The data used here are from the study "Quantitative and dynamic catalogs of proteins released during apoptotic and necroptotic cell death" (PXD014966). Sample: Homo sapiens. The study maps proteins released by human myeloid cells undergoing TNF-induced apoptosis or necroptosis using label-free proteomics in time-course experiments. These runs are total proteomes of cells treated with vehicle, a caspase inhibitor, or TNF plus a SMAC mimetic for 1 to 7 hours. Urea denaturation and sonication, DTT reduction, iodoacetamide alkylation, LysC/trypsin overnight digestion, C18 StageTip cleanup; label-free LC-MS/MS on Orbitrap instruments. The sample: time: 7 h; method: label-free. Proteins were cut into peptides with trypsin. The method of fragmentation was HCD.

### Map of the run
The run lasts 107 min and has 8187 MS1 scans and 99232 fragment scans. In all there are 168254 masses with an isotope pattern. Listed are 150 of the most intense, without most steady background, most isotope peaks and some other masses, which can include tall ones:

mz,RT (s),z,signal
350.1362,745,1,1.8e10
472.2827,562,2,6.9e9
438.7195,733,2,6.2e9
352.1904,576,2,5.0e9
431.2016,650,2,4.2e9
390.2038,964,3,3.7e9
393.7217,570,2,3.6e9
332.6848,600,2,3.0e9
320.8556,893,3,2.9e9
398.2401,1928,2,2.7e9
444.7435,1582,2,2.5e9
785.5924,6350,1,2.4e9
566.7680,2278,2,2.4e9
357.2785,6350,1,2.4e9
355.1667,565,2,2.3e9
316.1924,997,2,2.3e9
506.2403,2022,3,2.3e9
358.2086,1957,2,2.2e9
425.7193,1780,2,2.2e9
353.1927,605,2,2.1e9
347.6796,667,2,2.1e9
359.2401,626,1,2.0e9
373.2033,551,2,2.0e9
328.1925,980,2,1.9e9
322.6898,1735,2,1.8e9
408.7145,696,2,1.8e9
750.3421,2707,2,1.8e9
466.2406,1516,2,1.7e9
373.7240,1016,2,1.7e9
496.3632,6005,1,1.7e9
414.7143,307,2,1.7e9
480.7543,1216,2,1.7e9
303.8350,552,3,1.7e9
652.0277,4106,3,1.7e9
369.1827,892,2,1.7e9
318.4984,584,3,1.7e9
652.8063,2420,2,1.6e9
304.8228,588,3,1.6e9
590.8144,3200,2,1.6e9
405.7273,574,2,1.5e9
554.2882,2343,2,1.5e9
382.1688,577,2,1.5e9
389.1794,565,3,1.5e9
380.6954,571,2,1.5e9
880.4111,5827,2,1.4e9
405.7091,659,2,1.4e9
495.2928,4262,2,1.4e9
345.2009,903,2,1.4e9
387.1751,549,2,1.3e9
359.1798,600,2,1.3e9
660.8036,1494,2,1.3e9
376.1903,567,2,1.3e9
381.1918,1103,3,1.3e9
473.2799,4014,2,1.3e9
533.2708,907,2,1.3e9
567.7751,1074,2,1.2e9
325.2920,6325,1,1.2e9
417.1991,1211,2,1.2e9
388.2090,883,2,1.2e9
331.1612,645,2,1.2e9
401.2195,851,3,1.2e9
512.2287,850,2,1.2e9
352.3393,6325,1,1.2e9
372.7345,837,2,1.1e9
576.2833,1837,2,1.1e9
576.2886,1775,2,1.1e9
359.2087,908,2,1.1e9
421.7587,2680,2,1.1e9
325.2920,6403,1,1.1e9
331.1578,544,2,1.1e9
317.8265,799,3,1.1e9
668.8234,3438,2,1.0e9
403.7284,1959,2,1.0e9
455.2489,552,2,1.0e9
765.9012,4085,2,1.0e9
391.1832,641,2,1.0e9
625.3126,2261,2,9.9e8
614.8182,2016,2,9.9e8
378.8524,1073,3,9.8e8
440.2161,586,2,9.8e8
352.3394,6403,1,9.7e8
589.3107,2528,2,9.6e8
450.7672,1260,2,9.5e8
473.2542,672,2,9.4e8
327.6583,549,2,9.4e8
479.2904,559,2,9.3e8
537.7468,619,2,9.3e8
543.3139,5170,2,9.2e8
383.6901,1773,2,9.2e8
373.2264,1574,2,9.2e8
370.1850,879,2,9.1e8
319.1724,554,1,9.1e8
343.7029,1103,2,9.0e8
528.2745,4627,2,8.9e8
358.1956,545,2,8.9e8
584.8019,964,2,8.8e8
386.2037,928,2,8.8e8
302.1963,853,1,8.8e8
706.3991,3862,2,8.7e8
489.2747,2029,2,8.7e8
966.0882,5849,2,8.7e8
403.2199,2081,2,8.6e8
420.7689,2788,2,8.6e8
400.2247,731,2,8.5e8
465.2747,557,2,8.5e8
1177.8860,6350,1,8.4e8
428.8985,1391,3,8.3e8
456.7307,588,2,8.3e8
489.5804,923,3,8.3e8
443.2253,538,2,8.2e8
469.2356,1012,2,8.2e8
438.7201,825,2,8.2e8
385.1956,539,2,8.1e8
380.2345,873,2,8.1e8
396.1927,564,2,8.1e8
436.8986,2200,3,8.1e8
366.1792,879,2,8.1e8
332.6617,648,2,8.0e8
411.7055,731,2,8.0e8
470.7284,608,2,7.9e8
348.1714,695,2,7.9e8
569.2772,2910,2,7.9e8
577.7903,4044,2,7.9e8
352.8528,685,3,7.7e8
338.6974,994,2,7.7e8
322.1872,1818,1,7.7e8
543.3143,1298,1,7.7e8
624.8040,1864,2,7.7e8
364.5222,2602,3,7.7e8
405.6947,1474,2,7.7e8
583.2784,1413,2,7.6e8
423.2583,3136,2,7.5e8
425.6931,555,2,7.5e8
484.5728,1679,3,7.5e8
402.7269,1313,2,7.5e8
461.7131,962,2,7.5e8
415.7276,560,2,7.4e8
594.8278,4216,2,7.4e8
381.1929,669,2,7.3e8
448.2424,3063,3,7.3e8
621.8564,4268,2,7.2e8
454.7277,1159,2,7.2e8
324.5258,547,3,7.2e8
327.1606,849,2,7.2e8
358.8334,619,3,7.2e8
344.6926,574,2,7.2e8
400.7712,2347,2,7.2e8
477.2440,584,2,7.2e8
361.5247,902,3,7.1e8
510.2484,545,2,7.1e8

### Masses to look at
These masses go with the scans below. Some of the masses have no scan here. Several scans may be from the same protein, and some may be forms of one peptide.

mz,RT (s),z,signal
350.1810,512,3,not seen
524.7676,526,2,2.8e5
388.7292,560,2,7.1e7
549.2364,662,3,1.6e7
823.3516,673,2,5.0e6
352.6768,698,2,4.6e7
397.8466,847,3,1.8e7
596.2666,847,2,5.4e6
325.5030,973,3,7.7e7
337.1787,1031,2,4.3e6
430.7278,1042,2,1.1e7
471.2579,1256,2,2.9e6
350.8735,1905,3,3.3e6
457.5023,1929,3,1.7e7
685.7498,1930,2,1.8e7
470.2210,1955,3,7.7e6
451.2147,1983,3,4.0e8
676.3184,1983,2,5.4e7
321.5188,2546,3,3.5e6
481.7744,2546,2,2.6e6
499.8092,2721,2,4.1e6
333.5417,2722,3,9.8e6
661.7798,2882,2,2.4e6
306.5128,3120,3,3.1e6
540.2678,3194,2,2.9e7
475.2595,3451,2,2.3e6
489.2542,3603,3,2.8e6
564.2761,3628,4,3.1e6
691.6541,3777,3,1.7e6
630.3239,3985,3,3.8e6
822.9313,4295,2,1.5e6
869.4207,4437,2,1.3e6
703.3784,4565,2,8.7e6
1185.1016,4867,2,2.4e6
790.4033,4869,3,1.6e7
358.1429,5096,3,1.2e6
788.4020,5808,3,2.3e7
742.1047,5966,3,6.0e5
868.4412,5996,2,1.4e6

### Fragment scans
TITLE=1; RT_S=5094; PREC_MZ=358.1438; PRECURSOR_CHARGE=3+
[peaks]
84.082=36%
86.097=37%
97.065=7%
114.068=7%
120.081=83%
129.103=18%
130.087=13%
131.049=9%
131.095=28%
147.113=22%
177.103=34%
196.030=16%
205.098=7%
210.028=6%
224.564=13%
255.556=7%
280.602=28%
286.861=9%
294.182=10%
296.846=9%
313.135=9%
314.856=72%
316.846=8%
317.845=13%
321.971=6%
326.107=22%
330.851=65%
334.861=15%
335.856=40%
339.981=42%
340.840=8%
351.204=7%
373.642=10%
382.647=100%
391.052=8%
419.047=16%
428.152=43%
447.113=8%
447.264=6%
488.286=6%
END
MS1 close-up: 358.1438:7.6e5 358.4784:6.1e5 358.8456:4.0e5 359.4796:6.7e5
Fragment annotation: no assignments
Peptide: no confident match

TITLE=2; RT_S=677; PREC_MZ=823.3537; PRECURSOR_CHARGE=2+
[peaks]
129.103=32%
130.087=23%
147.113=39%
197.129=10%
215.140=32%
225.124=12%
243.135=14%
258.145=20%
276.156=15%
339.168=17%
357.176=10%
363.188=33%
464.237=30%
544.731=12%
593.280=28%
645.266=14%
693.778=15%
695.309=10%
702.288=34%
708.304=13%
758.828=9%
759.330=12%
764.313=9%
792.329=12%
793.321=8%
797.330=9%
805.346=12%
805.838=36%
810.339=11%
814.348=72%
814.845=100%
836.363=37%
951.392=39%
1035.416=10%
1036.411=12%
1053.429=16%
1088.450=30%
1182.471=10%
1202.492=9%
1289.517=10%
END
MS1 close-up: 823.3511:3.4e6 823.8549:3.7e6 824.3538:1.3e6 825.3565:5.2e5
Fragment annotation: 147.113: y1 +K | 276.156: y2 +E | 363.188: y3 +S | 464.237: y4 +T | 593.280: y5 +E | 708.304: y6 +D | 836.363: y8 +GA | 951.392: y9 +D | 1088.450: y10 +H | 544.731: y10 2+ | 1202.492: y11 +N | 1289.517: y12 +S | 645.266: y12 2+ | 702.288: y13 2+ +N | 758.828: y14 2+ +L | 243.135: b2 +EL | 357.176: b3 +N | 695.309: b6 +SNH | 810.339: b7 +D | 1053.429: b10 +GAD | 1182.471: b11 +E | 129.103: y1-H2O | 130.087: y1-NH3 | 258.145: y2-H2O | 693.778: y13-NH3 2+ | 225.124: b2-H2O | 339.168: b3-H2O | 792.329: b7-H2O | 1035.416: b10-H2O | 215.140: a2 | 814.348: precursor-H2O 2+ | 814.845: precursor-NH3 2+ | 759.330: y14 2+ M+1 | 1036.411: b10-H2O M+1
Peptide: ELNSNHDGADETSEK
Confidence: 0.99
Not ruled out: -

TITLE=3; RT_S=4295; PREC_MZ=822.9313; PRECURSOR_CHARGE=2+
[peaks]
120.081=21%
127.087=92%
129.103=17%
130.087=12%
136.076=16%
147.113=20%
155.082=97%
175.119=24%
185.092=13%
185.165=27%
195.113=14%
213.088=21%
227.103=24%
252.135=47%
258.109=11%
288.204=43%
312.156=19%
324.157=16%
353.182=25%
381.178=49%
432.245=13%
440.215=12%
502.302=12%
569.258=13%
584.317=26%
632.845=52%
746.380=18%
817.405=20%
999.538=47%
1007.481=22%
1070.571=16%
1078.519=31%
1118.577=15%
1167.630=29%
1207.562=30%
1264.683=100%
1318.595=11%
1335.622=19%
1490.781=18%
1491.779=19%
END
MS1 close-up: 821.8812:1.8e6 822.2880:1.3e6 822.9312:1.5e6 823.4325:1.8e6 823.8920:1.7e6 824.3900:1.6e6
Fragment annotation: 147.113: y1 +K | 1070.571: y9 | 1167.630: y10 +P | 584.317: y10 2+ | 1264.683: y11 +P | 632.845: y11 2+ | 1490.781: y13 +PE | 155.082: b2 +GP | 252.135: b3 +P | 381.178: b4 +E | 129.103: y1-H2O | 130.087: y1-NH3 | 127.087: a2 | 353.182: a4 | 195.113: PP internal | 227.103: PE internal | 324.157: PPE internal | 1491.779: y13 M+1
Peptide: GPPEPPPVQLELEDK
Confidence: 0.99
Not ruled out: -

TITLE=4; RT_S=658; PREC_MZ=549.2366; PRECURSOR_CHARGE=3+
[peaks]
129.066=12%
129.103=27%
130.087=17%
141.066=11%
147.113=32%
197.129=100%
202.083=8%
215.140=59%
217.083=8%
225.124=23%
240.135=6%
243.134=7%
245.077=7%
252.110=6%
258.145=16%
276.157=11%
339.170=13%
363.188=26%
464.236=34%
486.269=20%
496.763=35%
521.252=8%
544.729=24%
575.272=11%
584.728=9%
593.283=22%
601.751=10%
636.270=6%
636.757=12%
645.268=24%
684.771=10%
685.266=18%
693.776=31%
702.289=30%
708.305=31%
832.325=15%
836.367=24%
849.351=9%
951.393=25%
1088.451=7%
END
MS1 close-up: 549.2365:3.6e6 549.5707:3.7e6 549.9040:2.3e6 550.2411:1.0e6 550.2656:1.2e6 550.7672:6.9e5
The same neutral mass as scan 2, at another charge and at about the same time. Shared peaks include that scan's y5, y6, y8, y9, y10, y10 2+, y12 2+ and y13 2+.
Fragment annotation: 147.113: y1 +K | 276.157: y2 +E | 363.188: y3 +S | 464.236: y4 +T | 593.283: y5 +E | 708.305: y6 +D | 836.367: y8 +GA | 951.393: y9 +D | 1088.451: y10 +H | 544.729: y10 2+ | 601.751: y11 2+ +N | 645.268: y12 2+ +S | 702.289: y13 2+ +N | 243.134: b2 +EL | 129.103: y1-H2O | 130.087: y1-NH3 | 258.145: y2-H2O | 575.272: y5-H2O | 636.757: y12-NH3 2+ | 693.776: y13-NH3 2+ | 225.124: b2-H2O | 339.170: b3-H2O | 849.351: b8-H2O | 215.140: a2 | 129.066: GA internal | 202.083: NS internal | 217.083: SE internal | 245.077: DE internal | 252.110: NH internal
Peptide: ELNSNHDGADETSEK
Confidence: 0.99
Not ruled out: -

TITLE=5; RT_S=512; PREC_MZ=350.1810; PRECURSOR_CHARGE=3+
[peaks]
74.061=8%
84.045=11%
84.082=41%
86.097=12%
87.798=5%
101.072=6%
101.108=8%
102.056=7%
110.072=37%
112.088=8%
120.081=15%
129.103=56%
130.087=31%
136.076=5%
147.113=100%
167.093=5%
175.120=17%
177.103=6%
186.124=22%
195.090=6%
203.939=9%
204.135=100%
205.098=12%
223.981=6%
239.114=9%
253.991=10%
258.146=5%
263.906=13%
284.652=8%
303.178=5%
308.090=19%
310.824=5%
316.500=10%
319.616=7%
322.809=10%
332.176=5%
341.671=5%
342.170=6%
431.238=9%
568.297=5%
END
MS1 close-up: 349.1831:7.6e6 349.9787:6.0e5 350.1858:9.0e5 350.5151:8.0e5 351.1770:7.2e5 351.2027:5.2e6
Fragment annotation: 175.120: y1 +R | 303.178: y2 +Q | 431.238: y3 +Q | 568.297: y4 +H | 284.652: y4 2+ | 316.500: y7 3+ +HLE | 239.114: b2 +TH | 74.061: a1 | 84.045: imm(E-H2O) | 86.097: imm(L/I) | 101.072: imm(Q) | 102.056: imm(E) | 110.072: imm(H) | 112.088: imm(R-NH3)
Peptide: THLEHQQR
Confidence: 0.99
Not ruled out: -

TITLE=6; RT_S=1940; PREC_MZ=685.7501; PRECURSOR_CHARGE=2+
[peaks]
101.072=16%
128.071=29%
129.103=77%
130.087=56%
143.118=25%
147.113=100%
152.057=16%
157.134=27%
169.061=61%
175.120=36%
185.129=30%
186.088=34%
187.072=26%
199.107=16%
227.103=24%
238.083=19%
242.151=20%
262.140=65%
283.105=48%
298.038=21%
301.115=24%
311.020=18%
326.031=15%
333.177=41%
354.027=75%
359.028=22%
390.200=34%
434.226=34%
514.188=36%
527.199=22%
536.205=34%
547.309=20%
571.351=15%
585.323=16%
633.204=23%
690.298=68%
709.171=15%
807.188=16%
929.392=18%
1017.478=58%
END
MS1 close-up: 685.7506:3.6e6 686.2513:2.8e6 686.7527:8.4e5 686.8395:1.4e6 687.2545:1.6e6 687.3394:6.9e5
Fragment annotation: 147.113: y1 +K | 262.140: y2 +D | 333.177: y3 +A | 434.226: y4 +T | 547.309: y5 +L | 1017.478: y9 | 354.027: b3 +E[Cation:Fe]GN | 709.171: b6 +PEE | 129.103: y1-H2O | 130.087: y1-NH3 | 326.031: a3
Peptide: EGNPEEDLTADK with an iron(III) ion in place of three protons (+52.911 Da) (unlocalised)
Confidence: 0.90
Not ruled out: -

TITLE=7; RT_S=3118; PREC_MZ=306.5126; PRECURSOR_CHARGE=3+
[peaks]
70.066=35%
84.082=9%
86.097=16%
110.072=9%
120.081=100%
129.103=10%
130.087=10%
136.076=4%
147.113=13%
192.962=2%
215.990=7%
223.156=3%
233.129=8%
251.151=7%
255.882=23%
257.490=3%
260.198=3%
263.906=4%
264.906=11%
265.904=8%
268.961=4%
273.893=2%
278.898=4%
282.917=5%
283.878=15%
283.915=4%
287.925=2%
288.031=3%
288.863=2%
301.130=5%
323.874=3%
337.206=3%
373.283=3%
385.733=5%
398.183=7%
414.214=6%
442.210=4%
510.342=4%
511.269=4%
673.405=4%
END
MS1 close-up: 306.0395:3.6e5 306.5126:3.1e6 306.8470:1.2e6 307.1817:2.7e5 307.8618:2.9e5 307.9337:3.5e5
Fragment annotation: 147.113: y1 +K | 260.198: y2 +I | 373.283: y3 +L | 510.342: y4 +H | 673.405: y5 +Y | 337.206: y5 2+ | 385.733: y6 2+ +P | 257.490: y6 3+ | 129.103: y1-H2O | 130.087: y1-NH3 | 223.156: HL-CO internal | 251.151: HL internal | 301.130: YH internal | 398.183: PYH internal | 414.214: YHL internal | 511.269: PYHL internal | 70.066: imm(P) | 84.082: imm(K-NH3) | 86.097: imm(L/I) | 110.072: imm(H) | 120.081: imm(F) | 136.076: imm(Y)
Peptide: FPYHLIK
Confidence: 0.99
Not ruled out: -

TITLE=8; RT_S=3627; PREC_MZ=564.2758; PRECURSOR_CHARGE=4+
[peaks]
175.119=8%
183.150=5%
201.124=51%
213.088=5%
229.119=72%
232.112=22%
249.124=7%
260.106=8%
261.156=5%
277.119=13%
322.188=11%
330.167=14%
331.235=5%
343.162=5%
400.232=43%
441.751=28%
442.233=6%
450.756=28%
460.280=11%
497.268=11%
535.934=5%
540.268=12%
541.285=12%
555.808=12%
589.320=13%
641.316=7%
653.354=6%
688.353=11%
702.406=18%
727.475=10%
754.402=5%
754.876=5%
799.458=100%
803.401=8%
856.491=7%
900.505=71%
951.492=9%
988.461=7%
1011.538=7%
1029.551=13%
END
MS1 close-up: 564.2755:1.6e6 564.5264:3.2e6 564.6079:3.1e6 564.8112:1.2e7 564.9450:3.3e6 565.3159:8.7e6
Fragment annotation: 261.156: y2 +NK | 951.492: y8 | 754.876: y13 2+ | 803.401: y14 2+ +P | 535.934: y14 3+ | 260.106: b2 +C[Carbamidomethyl]V | 988.461: b17-H2O 2+ | 232.112: a2
Peptide: C[Carbamidomethyl]VFELPAENDKPHDVEINK
Confidence: 0.90
Not ruled out: -
Another precursor seems to contribute: VETPLEEAIK [z=2] - 229.119: b2 | 330.167: b3 | 331.235: y3 | 460.280: y4 | 589.320: y5 | 702.406: y6 | 799.458: y7 | 900.505: y8 | 1029.551: y9

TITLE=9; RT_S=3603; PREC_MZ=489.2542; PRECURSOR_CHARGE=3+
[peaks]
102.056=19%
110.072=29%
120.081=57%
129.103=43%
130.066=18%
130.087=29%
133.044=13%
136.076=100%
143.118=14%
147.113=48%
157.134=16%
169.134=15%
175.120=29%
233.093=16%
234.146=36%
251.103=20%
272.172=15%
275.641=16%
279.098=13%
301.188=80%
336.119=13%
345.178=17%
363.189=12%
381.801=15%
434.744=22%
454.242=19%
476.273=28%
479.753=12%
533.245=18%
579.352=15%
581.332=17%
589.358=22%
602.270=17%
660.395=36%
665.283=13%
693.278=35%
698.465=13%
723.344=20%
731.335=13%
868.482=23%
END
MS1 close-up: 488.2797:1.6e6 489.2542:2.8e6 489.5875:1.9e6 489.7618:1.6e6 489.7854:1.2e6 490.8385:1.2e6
Fragment annotation: 147.113: y1 +K | 234.146: y2 +S | 363.189: y3 +E | 476.273: y4 +L | 589.358: y5 +I | 660.395: y6 +A | 533.245: b4 | 693.278: b5 +C[Carbamidomethyl] | 129.103: y1-H2O | 130.087: y1-NH3 | 345.178: y3-H2O | 665.283: a5 | 102.056: imm(E) | 120.081: imm(F) | 133.044: imm(C(cam))
Peptide: FRDNC[Carbamidomethyl]LAILESK
Confidence: 0.99
Not ruled out: -

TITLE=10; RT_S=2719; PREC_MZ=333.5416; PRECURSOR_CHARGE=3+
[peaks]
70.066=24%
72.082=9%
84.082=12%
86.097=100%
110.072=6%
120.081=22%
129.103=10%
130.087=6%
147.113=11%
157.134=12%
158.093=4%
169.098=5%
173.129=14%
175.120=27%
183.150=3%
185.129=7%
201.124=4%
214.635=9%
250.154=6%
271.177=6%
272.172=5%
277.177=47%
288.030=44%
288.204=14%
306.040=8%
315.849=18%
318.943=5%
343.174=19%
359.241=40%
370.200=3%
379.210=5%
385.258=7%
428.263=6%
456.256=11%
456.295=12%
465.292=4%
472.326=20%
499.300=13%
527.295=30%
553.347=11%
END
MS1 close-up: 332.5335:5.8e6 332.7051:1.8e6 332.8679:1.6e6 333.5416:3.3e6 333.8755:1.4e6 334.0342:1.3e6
Fragment annotation: 175.120: y1 +R | 288.204: y2 +I | 359.241: y3 +A | 472.326: y4 +L | 343.174: b3 +ARD | 456.256: b4 +L | 527.295: b5 +A | 158.093: y1-NH3 | 271.177: y2-NH3 | 428.263: a4 | 499.300: a5 | 157.134: LA-CO internal | 185.129: LA internal | 86.097: imm(L/I)
Peptide: ARDLALAIR
Confidence: 0.99
Not ruled out: -

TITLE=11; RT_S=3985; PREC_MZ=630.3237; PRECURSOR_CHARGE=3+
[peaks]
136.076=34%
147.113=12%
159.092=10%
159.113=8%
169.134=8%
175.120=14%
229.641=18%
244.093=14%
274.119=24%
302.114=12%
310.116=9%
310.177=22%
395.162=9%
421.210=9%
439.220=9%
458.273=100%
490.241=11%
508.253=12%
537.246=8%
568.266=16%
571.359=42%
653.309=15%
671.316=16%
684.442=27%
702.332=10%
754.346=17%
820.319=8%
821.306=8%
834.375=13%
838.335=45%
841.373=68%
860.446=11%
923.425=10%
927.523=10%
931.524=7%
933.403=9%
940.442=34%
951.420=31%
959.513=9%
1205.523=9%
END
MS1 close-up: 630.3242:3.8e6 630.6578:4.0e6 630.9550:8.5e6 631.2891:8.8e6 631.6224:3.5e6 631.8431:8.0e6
Fragment annotation: 175.120: y1 +R | 458.273: y4 +PVS | 229.641: y4 2+ | 571.359: y5 +L | 684.442: y6 +L | 927.523: y8 +DQ | 508.253: b4 | 671.316: b5 +Y | 834.375: b6 +Y | 1205.523: b9 +QDQ | 490.241: b4-H2O | 653.309: b5-H2O | 244.093: QD internal | 136.076: imm(Y)
Peptide: EQHLYYQDQLLPVSR
Confidence: 0.99
Not ruled out: -
Another precursor seems to contribute: GHDLNEDGLVSWEEYK [z=3] - 147.113: y1 | 310.116: b3 | 310.177: y2 | 439.220: y3 | 537.246: b5 | 568.266: y4 | 754.346: y5 | 838.335: b8 | 841.373: y6 | 940.442: y7 | 951.420: b9

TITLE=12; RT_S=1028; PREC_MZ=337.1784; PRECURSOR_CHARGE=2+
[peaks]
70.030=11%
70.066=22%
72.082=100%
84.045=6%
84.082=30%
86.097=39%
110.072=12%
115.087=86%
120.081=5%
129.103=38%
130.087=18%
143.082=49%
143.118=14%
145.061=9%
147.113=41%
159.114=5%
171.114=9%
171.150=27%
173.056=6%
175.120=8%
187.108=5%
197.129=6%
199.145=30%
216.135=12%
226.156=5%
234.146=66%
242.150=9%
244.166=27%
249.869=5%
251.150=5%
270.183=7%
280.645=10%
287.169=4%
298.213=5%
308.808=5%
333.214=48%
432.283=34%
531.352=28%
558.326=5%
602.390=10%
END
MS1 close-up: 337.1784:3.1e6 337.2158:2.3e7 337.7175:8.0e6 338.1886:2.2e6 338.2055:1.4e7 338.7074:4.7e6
Fragment annotation: 147.113: y1 +K | 251.150: y5 2+ | 558.326: y6 +G | 173.056: b2 +DG | 129.103: y1-H2O | 130.087: y1-NH3 | 242.150: y5-H2O 2+ | 145.061: a2 | 70.066: imm(P) | 84.082: imm(K-NH3) | 86.097: imm(L/I)
Peptide: DGGSPIK
Confidence: 0.70
Not ruled out: GDGSLPK, probability 0.25
Different peptides fit this precursor.

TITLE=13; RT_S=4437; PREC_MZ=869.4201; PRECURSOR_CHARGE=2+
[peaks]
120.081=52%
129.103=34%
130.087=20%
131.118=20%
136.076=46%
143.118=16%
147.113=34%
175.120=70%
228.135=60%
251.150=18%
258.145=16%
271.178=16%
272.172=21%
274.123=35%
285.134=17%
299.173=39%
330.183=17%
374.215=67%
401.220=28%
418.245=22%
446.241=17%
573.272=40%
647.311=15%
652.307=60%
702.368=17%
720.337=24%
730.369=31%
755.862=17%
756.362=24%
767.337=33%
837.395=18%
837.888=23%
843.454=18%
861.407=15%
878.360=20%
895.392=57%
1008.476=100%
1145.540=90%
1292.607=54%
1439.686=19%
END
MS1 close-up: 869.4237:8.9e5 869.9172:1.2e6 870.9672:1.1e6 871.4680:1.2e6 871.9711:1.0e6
Fragment annotation: 175.120: y1 +R | 374.215: y3 +QA | 652.307: y5 +YD | 767.337: y6 +D | 895.392: y7 +Q | 1008.476: y8 +L | 1145.540: y9 +H | 573.272: y9 2+ | 1292.607: y10 +F | 1439.686: y11 +F | 720.337: y11 2+ | 755.862: y12 2+ +A | 228.135: b3 +AGV | 299.173: b4 +A | 446.241: b5 +F | 730.369: b7 +FH | 843.454: b8 +L | 878.360: y7-NH3 | 271.178: a4 | 418.245: a5 | 251.150: HL internal | 285.134: FH internal | 120.081: imm(F) | 136.076: imm(Y) | 756.362: y12 2+ M+1
Peptide: AGVAFFHLQDYDQAR
Confidence: 0.99
Not ruled out: -

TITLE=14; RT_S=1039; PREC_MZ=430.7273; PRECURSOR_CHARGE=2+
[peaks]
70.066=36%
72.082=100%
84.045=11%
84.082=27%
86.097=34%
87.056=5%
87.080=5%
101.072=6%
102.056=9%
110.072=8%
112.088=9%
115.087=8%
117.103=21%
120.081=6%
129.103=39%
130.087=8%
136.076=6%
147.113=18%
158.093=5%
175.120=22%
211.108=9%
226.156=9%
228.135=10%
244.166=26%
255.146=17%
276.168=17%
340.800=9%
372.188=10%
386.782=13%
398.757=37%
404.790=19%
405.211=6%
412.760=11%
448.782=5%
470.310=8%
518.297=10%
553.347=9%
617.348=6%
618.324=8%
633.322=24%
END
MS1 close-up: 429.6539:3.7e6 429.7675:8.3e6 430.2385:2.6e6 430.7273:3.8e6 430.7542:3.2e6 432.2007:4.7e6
Fragment annotation: 175.120: y1 +R | 276.168: y2 +T | 405.211: y3 +E | 518.297: y4 +L | 633.322: y5 +D | 228.135: b2 +VQ | 158.093: y1-NH3 | 372.188: y6-H2O 2+ | 211.108: b2-NH3 | 72.082: imm(V) | 84.045: imm(E-H2O) | 86.097: imm(L/I) | 101.072: imm(Q) | 102.056: imm(E) | 112.088: imm(R-NH3)
Peptide: VQDLETR
Confidence: 0.99
Not ruled out: -

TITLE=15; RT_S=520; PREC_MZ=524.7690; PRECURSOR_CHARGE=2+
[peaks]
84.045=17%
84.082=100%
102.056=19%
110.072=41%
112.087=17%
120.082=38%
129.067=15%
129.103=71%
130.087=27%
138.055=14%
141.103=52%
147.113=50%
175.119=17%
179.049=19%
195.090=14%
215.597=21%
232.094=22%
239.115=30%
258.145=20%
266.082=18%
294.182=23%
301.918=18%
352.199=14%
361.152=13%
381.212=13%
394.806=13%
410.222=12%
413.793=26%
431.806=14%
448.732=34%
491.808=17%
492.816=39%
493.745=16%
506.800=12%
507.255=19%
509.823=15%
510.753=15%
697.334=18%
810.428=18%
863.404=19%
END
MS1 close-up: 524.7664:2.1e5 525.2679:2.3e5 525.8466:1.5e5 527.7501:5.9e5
Fragment annotation: 175.119: y1 +R | 697.334: y5 | 810.428: y6 +L | 239.115: b2 +TH | 352.199: b3 +L | 84.045: imm(E-H2O) | 102.056: imm(E) | 110.072: imm(H) | 112.087: imm(R-NH3)
Peptide: THLEHQQR
Confidence: 0.85
Not ruled out: anything else, probability 0.15

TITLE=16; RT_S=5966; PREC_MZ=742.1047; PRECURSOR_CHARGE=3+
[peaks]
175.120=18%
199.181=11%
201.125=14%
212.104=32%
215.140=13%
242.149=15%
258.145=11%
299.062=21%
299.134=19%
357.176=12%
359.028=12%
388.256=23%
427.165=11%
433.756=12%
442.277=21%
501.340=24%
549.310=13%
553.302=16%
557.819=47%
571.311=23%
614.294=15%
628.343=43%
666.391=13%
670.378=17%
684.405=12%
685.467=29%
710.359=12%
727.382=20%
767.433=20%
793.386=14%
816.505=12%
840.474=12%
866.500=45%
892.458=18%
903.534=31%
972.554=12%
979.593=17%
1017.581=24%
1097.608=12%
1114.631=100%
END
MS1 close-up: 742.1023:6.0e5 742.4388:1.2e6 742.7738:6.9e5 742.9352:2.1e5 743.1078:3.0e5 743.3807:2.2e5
Fragment annotation: 388.256: y3 +LQK | 501.340: y4 +L | 685.467: y6 +AL | 816.505: y7 +M | 903.534: y8 +S | 1017.581: y9 +N | 1114.631: y10 +P | 557.819: y10 2+ | 201.125: b2 +VT | 571.311: b5 +LQE | 670.378: b6 +V | 258.145: y2-NH3 | 1097.608: y10-NH3 | 549.310: y10-NH3 2+ | 553.302: b5-H2O | 866.500: b8-H2O | 979.593: b9-H2O | 212.104: PN internal | 215.140: TL internal | 242.149: LQ internal | 299.134: PNS internal | 357.176: QEV internal | 614.294: PNSMAL internal
Peptide: VTLQEVLTLLPNSMALLLQK
Confidence: 0.99
Not ruled out: -

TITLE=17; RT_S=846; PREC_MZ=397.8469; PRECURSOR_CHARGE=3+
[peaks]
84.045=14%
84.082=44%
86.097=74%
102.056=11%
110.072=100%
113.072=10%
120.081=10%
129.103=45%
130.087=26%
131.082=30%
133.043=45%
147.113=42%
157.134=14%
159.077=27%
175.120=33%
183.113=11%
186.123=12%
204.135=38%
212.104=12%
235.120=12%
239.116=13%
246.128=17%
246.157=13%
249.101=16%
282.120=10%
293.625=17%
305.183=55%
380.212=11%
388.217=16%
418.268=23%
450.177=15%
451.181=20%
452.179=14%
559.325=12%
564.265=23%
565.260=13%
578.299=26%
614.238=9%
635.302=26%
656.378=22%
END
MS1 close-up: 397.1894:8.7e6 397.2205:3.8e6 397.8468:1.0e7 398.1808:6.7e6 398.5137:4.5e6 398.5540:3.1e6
Fragment annotation: 147.113: y1 +K | 204.135: y2 +G | 305.183: y3 +T | 418.268: y4 +L | 578.299: y5 +C[Carbamidomethyl] | 282.120: b3 +SGH | 614.238: b6 +C[Carbamidomethyl]TA | 129.103: y1-H2O | 130.087: y1-NH3 | 186.123: y2-H2O | 131.082: TG-CO internal | 159.077: TG internal | 84.082: imm(K-NH3) | 86.097: imm(L/I) | 110.072: imm(H) | 133.043: imm(C(cam))
Peptide: SGHC[Carbamidomethyl]TAC[Carbamidomethyl]LTGK
Confidence: 0.99
Not ruled out: -

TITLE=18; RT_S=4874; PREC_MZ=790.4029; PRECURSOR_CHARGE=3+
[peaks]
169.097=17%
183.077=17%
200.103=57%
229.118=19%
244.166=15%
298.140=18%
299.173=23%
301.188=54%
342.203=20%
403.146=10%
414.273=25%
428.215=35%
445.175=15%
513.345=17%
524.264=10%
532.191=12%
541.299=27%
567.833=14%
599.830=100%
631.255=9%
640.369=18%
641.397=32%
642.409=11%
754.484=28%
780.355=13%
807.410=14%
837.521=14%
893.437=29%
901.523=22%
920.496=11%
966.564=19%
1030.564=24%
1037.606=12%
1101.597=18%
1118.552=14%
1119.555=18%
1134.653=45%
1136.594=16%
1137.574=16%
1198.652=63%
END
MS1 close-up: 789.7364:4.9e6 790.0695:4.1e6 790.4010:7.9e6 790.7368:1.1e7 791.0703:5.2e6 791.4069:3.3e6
Fragment annotation: 244.166: y2 +PK | 301.188: y3 +G | 414.273: y4 +L | 513.345: y5 +V | 641.397: y6 +Q | 754.484: y7 +I | 901.523: y8 +M[Oxidation] | 1030.564: y9 +E | 1101.597: y10 +A | 1198.652: y11 +P | 599.830: y11 2+ | 200.103: b2 +AQ | 299.173: b3 +V | 428.215: b4 +E | 541.299: b5 +I | 640.369: b6 +V | 837.521: y8-CH4SO | 966.564: y9-CH4SO | 1037.606: y10-CH4SO | 1134.653: y11-CH4SO | 567.833: y11-CH4SO 2+ | 183.077: b2-NH3 | 169.097: PA internal | 229.118: VE internal | 298.140: EPA internal | 342.203: VEI internal | 403.146: TDGE internal | 445.175: PAEM[Oxidation] internal
Peptide: AQVEIVTDGEEPAEM[Oxidation]IQVLGPK
Confidence: 0.99
Not ruled out: -

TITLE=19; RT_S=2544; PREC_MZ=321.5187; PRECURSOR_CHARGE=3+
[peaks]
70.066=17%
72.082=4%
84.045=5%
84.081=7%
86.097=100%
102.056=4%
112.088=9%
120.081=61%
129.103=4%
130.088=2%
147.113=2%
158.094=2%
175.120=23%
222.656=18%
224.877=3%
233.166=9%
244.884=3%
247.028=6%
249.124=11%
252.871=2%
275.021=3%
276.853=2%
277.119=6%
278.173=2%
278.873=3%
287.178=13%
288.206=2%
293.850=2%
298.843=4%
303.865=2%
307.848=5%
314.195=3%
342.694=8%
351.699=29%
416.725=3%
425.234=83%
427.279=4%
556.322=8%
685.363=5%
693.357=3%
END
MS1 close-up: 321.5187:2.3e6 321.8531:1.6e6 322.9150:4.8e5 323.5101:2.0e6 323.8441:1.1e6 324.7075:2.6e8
Fragment annotation: 175.120: y1 +R | 222.656: y3 2+ +LR | 287.178: y4 2+ +E | 351.699: y5 2+ +E | 158.094: y1-NH3 | 314.195: y2-NH3 | 427.279: y3-NH3 | 556.322: y4-NH3 | 278.173: y4-H2O 2+ | 685.363: y5-NH3 | 342.694: y5-H2O 2+ | 233.166: a2 | 84.045: imm(E-H2O) | 86.097: imm(L/I) | 102.056: imm(E) | 112.088: imm(R-NH3) | 120.081: imm(F)
Peptide: FLEELRR
Confidence: 0.98
Not ruled out: -

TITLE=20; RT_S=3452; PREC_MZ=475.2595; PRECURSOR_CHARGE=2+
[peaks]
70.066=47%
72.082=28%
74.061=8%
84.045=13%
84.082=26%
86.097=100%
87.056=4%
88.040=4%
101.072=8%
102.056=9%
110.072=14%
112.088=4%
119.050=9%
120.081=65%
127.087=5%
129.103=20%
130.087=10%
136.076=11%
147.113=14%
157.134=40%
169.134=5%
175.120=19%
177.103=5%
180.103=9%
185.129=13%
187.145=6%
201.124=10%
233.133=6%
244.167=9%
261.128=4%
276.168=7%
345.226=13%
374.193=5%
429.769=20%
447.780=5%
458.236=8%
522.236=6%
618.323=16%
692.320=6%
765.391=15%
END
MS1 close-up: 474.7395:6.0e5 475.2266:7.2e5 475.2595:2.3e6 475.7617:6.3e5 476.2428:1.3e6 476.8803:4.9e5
Fragment annotation: 175.120: y1 +R | 345.226: y3 +GI | 618.323: y6 +GTD | 765.391: y7 +F | 185.129: b2 +AL | 374.193: y7-H2O 2+ | 157.134: a2 | 74.061: imm(T) | 86.097: imm(L/I) | 88.040: imm(D) | 112.088: imm(R-NH3) | 120.081: imm(F)
Peptide: ALFGTDGIR
Confidence: 0.99
Not ruled out: -

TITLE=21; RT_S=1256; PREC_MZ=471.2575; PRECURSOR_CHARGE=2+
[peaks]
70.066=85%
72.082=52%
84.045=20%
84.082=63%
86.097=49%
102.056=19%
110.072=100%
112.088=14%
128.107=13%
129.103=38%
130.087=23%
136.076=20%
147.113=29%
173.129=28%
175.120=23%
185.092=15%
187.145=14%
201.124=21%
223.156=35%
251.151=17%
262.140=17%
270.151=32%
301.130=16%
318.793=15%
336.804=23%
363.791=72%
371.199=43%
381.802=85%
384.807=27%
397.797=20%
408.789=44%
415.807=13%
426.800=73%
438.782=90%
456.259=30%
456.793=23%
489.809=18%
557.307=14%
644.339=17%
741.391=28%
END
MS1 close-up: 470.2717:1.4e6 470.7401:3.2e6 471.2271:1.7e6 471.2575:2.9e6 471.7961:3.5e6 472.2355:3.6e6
Fragment annotation: 175.120: y1 +R | 456.259: y4 +PSP | 557.307: y5 +T | 644.339: y6 +S | 741.391: y7 +P | 371.199: y7 2+ | 201.124: b2 +VT | 270.151: y5-H2O 2+ | 173.129: a2 | 70.066: imm(P) | 72.082: imm(V) | 112.088: imm(R-NH3)
Peptide: VTPSTPSPR
Confidence: 0.99
Not ruled out: -

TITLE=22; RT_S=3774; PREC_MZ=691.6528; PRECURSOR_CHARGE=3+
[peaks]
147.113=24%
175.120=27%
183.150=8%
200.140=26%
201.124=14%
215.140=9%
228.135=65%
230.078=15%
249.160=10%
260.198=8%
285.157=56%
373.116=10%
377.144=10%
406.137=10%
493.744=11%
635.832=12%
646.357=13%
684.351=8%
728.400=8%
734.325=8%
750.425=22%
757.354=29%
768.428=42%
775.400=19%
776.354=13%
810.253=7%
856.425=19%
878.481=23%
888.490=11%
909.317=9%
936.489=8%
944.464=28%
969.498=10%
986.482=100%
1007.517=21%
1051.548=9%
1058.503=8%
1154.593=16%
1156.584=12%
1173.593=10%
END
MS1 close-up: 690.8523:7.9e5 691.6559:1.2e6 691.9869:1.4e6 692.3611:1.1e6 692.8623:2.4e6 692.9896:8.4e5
Fragment annotation: 147.113: y1 +K | 646.357: y7 | 775.400: y8 +E | 888.490: y9 +I | 1051.548: y10 +Y | 810.253: b7
Peptide: ERVEAGDVIYIEANSGAVK, carrying an iron(III) ion in place of three protons (+52.911 Da) at an undetermined site
Confidence: 0.40
Not ruled out: anything else, probability 0.60

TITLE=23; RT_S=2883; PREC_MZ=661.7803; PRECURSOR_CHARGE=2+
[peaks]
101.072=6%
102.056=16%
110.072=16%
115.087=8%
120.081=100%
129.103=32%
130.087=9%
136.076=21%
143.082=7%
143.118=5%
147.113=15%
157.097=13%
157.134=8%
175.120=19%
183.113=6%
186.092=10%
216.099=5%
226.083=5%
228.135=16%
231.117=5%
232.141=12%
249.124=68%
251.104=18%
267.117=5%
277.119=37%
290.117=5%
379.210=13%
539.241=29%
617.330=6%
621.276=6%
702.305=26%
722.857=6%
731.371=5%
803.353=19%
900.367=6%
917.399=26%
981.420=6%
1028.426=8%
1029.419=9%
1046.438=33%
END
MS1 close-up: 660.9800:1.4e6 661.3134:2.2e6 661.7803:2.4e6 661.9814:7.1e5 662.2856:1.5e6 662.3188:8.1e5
Fragment annotation: 175.120: y1 +R | 232.141: y2 +G | 379.210: y3 +F | 539.241: y4 +C[Carbamidomethyl] | 702.305: y5 +Y | 803.353: y6 +T | 917.399: y7 +N | 1046.438: y8 +E | 277.119: b2 +FE | 900.367: y7-NH3 | 1028.426: y8-H2O | 1029.419: y8-NH3 | 249.124: a2 | 216.099: NT internal | 102.056: imm(E) | 120.081: imm(F) | 136.076: imm(Y)
Peptide: FEENTYC[Carbamidomethyl]FGR
Confidence: 0.99
Not ruled out: -

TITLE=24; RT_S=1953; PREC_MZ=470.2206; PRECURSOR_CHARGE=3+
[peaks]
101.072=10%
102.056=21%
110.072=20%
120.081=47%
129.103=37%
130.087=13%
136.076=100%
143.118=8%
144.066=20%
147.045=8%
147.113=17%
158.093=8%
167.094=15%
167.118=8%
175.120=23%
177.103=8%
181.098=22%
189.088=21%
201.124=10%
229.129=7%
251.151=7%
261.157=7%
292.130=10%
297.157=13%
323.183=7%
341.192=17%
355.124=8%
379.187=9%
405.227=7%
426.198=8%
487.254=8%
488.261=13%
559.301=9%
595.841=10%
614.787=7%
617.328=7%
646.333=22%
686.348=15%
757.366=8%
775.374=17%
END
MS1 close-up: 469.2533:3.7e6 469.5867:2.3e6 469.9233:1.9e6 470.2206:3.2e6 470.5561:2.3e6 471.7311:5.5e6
Fragment annotation: 147.113: y1 +K | 341.192: y2 +H[Carbamidomethyl] | 488.261: y3 +F | 559.301: y4 +A | 646.333: y5 +S | 775.374: y6 +E | 292.130: b2 +YQ | 129.103: y1-H2O | 130.087: y1-NH3 | 323.183: y2-H2O | 757.366: y6-H2O | 379.187: y6-H2O 2+ | 614.787: y11-NH3 2+ | 101.072: imm(Q) | 102.056: imm(E) | 110.072: imm(H) | 120.081: imm(F) | 136.076: imm(Y)
Peptide: YQEGGVESAFH[Carbamidomethyl]K
Confidence: 0.90
Not ruled out: -

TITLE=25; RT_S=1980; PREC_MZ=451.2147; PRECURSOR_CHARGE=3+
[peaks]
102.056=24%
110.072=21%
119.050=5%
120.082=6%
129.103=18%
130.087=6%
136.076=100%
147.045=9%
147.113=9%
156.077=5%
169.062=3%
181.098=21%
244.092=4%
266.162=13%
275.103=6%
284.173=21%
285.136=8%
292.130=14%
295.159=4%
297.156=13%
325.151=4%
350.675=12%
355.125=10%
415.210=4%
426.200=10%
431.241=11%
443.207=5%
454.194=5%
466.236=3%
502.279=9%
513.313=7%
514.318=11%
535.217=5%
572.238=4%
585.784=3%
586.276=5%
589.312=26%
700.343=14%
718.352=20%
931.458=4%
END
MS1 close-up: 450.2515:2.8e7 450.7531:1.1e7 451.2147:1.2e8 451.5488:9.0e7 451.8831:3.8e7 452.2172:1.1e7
Relative to scan 24, the neutral mass is about 57.02 Da lighter. Shared peaks include that scan's b2 and y1. Moved by the same mass: that scan's y2 to 284.173, y3 to 431.241, y4 to 502.279, y5 to 589.312, y6 to 718.352.
Fragment annotation: 147.113: y1 +K | 284.173: y2 +H | 431.241: y3 +F | 502.279: y4 +A | 589.312: y5 +S | 295.159: y5 2+ | 718.352: y6 +E | 931.458: y9 +GGV | 466.236: y9 2+ | 292.130: b2 +YQ | 535.217: b5 +EGG | 129.103: y1-H2O | 130.087: y1-NH3 | 266.162: y2-H2O | 700.343: y6-H2O | 350.675: y6-H2O 2+ | 585.784: y11-H2O 2+ | 586.276: y11-NH3 2+ | 275.103: b2-NH3 | 244.092: EGG internal | 285.136: FH internal | 443.207: SAFH internal | 102.056: imm(E) | 110.072: imm(H) | 120.082: imm(F) | 136.076: imm(Y)
Peptide: YQEGGVESAFHK
Confidence: 0.99
Not ruled out: -

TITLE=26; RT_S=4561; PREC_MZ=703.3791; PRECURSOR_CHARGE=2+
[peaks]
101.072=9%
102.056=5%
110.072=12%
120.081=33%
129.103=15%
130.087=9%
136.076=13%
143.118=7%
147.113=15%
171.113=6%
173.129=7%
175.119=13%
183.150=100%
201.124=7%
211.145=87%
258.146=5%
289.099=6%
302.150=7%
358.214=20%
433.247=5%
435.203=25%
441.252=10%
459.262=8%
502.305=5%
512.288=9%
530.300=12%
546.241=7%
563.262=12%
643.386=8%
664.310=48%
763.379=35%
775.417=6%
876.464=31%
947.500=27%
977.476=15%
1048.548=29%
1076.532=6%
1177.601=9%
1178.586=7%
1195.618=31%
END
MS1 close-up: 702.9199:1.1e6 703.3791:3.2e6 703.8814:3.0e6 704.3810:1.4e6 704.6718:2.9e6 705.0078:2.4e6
Fragment annotation: 147.113: y1 +K | 435.203: y3 +C[Carbamidomethyl]Q | 563.262: y4 +Q | 664.310: y5 +T | 763.379: y6 +V | 876.464: y7 +L | 947.500: y8 +A | 1048.548: y9 +T | 1195.618: y10 +F | 211.145: b2 +PL | 358.214: b3 +F | 459.262: b4 +T | 530.300: b5 +A | 643.386: b6 +L | 129.103: y1-H2O | 130.087: y1-NH3 | 258.146: y2-NH3 | 546.241: y4-NH3 | 1177.601: y10-H2O | 1178.586: y10-NH3 | 441.252: b4-H2O | 512.288: b5-H2O | 183.150: a2 | 502.305: a5 | 173.129: VT-CO internal | 201.124: VT internal | 289.099: QC[Carbamidomethyl] internal | 433.247: LFTA internal | 101.072: imm(Q) | 120.081: imm(F)
Peptide: PLFTALVTQC[Carbamidomethyl]QK
Confidence: 0.99
Not ruled out: -

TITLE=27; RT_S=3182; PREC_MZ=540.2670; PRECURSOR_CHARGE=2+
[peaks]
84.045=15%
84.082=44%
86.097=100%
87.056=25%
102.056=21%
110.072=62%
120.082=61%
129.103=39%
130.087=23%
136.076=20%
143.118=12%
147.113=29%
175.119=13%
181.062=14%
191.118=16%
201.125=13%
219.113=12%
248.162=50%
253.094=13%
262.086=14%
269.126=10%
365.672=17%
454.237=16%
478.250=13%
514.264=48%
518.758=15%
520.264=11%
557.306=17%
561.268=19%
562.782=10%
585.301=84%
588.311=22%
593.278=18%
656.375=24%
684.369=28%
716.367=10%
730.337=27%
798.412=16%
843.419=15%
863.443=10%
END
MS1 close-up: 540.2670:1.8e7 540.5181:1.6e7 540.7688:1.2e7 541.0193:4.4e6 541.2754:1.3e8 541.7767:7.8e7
Fragment annotation: no assignments
Peptide: unidentified
Several fragments fit a peptide of similar m/z: ERVEAVNM[Oxidation]AEGIIHDTETK [z=4] - 147.113: y1 | 248.162: y2 | 478.250: y4 | 514.264: b4 | 585.301: b5 | 593.278: y5 | 684.369: b6 | 730.337: y6 | 798.412: b7 | 843.419: y7

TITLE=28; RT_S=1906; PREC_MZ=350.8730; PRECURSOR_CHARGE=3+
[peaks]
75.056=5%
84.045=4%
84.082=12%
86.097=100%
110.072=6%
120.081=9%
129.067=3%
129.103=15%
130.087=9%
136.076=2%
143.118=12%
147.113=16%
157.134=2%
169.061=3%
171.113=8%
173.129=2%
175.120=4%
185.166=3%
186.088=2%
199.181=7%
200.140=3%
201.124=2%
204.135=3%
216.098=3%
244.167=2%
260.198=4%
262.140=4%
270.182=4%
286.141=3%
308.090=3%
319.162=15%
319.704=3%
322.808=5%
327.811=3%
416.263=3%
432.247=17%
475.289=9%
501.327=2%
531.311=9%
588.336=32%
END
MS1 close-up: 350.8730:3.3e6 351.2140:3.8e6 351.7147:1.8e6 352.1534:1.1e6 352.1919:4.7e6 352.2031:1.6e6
Fragment annotation: 147.113: y1 +K | 260.198: y2 +L | 319.704: y5 2+ +HQI | 186.088: b2 +GQ | 129.103: y1-H2O | 130.087: y1-NH3 | 169.061: b2-NH3 | 84.045: imm(Q-NH3) | 84.082: imm(K-NH3) | 86.097: imm(L/I) | 110.072: imm(H)
Peptide: GQNLHQILK
Confidence: 0.95
Not ruled out: -

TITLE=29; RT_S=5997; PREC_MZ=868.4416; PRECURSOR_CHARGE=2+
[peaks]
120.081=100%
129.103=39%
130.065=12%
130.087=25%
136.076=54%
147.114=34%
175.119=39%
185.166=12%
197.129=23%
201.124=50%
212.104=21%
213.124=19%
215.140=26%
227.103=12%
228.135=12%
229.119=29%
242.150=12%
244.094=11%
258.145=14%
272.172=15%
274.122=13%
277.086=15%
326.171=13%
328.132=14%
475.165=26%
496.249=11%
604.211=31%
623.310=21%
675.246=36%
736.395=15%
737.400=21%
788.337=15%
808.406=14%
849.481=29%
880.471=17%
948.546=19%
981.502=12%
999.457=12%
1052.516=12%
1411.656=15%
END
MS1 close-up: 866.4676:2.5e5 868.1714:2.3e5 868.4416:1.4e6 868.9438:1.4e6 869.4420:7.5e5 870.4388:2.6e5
Fragment annotation: 147.114: y1 +K | 623.310: y5 | 736.395: y6 +I | 849.481: y7 +L | 948.546: y8 +V | 328.132: b3 +C[Pyro-carbamidomethyl]AL | 475.165: b4 +M[Oxidation] | 604.211: b5 +E | 675.246: b6 +A | 788.337: b7 +L | 129.103: y1-H2O | 130.087: y1-NH3 | 120.081: imm(F)
Peptide: C[Pyro-carbamidomethyl]ALM[Oxidation]EALVLISNQFK
Confidence: 0.70
Not ruled out: anything else, probability 0.30

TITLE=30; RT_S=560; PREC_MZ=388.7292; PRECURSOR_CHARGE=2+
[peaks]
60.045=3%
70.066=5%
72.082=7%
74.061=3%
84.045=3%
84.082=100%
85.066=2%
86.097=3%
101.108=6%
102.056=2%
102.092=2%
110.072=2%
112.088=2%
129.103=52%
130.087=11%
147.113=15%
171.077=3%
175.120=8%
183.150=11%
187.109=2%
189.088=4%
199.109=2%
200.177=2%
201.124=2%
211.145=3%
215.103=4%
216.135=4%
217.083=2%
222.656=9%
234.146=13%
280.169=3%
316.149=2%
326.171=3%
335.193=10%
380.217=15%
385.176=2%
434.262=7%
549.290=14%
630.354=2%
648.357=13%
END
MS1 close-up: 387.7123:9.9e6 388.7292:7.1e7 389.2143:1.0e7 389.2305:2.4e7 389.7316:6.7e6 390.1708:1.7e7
Fragment annotation: 147.113: y1 +K | 234.146: y2 +S | 335.193: y3 +T | 434.262: y4 +V | 549.290: y5 +D | 648.357: y6 +V | 129.103: y1-H2O | 130.087: y1-NH3 | 216.135: y2-H2O | 211.145: b2-NH3 | 326.171: b3-NH3 | 101.108: a1 | 200.177: a2 | 380.217: precursor-NH3 2+ | 316.149: DVT internal | 60.045: imm(S) | 72.082: imm(V) | 74.061: imm(T) | 84.082: imm(K-NH3)
Peptide: KVDVTSK
Confidence: 0.99
Not ruled out: -

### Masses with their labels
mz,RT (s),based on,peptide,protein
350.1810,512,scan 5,THLEHQQR,CENPU
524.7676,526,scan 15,THLEHQQR,CENPU
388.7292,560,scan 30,KVDVTSK,SH3GL1
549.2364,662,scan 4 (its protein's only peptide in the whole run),ELNSNHDGADETSEK,SET (rests on one peptide)
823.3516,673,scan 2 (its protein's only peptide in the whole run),ELNSNHDGADETSEK,SET (rests on one peptide)
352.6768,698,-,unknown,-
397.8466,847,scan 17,SGHC[Carbamidomethyl]TAC[Carbamidomethyl]LTGK,PPAT
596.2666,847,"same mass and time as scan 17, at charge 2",SGHC[Carbamidomethyl]TAC[Carbamidomethyl]LTGK,PPAT
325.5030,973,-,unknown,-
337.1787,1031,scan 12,DGGSPIK (uncertain),"TTN, if the peptide is right"
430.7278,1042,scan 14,VQDLETR,HOMER3
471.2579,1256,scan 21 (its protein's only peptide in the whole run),VTPSTPSPR,RUNX3 (rests on one peptide)
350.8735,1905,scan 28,GQNLHQILK,FOCAD
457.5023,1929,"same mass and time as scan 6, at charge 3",EGNPEEDLTADK + an iron(III) ion in place of three protons (+52.911 Da) (site open),CAPG
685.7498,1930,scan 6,"EGNPEEDLTADK plus an iron(III) ion in place of three protons (+52.911 Da), site not determined",CAPG
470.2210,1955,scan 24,YQEGGVESAFH[Carbamidomethyl]K,CAPG
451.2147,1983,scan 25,YQEGGVESAFHK,CAPG
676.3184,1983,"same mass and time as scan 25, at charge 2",YQEGGVESAFHK,CAPG
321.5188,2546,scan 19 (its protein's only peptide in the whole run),FLEELRR,ANO9 (or a close relative) (rests on one peptide)
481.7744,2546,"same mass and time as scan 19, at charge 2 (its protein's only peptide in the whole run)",FLEELRR,ANO9 (or a close relative) (rests on one peptide)
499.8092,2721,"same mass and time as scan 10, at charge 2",ARDLALAIR,CAPG
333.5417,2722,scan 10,ARDLALAIR,CAPG
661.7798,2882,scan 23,FEENTYC[Carbamidomethyl]FGR,ACAD9
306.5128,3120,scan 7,FPYHLIK,GTSF1
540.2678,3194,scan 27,unknown,-
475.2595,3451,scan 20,ALFGTDGIR,NME7
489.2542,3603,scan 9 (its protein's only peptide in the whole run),FRDNC[Carbamidomethyl]LAILESK,KNSTRN (rests on one peptide)
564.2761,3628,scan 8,C[Carbamidomethyl]VFELPAENDKPHDVEINK,VAPB
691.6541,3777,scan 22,ERVEAGDVIYIEANSGAVK + an iron(III) ion in place of three protons (+52.911 Da) (site open) (only a guess),"RUVBL1, if the peptide is right"
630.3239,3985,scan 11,EQHLYYQDQLLPVSR,TPSB2 (or a close relative)
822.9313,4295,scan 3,GPPEPPPVQLELEDK,DHX37
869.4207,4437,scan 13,AGVAFFHLQDYDQAR,TTC9C
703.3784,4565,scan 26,PLFTALVTQC[Carbamidomethyl]QK,NAXE
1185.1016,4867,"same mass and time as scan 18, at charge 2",AQVEIVTDGEEPAEM[Oxidation]IQVLGPK,CAPG
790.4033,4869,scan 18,AQVEIVTDGEEPAEM[Oxidation]IQVLGPK,CAPG
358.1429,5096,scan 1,unknown,-
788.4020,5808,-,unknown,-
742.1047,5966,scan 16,VTLQEVLTLLPNSMALLLQK,FOCAD
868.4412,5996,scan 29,C[Pyro-carbamidomethyl]ALM[Oxidation]EALVLISNQFK (uncertain),"XPO5, if the peptide is right"

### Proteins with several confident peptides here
- Scans 6, 10, 18, 24 and 25: 4 peptides of Macrophage-capping protein (CAPG, P40121). These scans cover residues 116-127, 190-198, 206-227 and 232-243 of its 348 residues.
- Scans 16 and 28: 2 peptides of Focadhesin (FOCAD, Q5VW36). These scans cover residues 465-473 and 1724-1743 of its 1801 residues.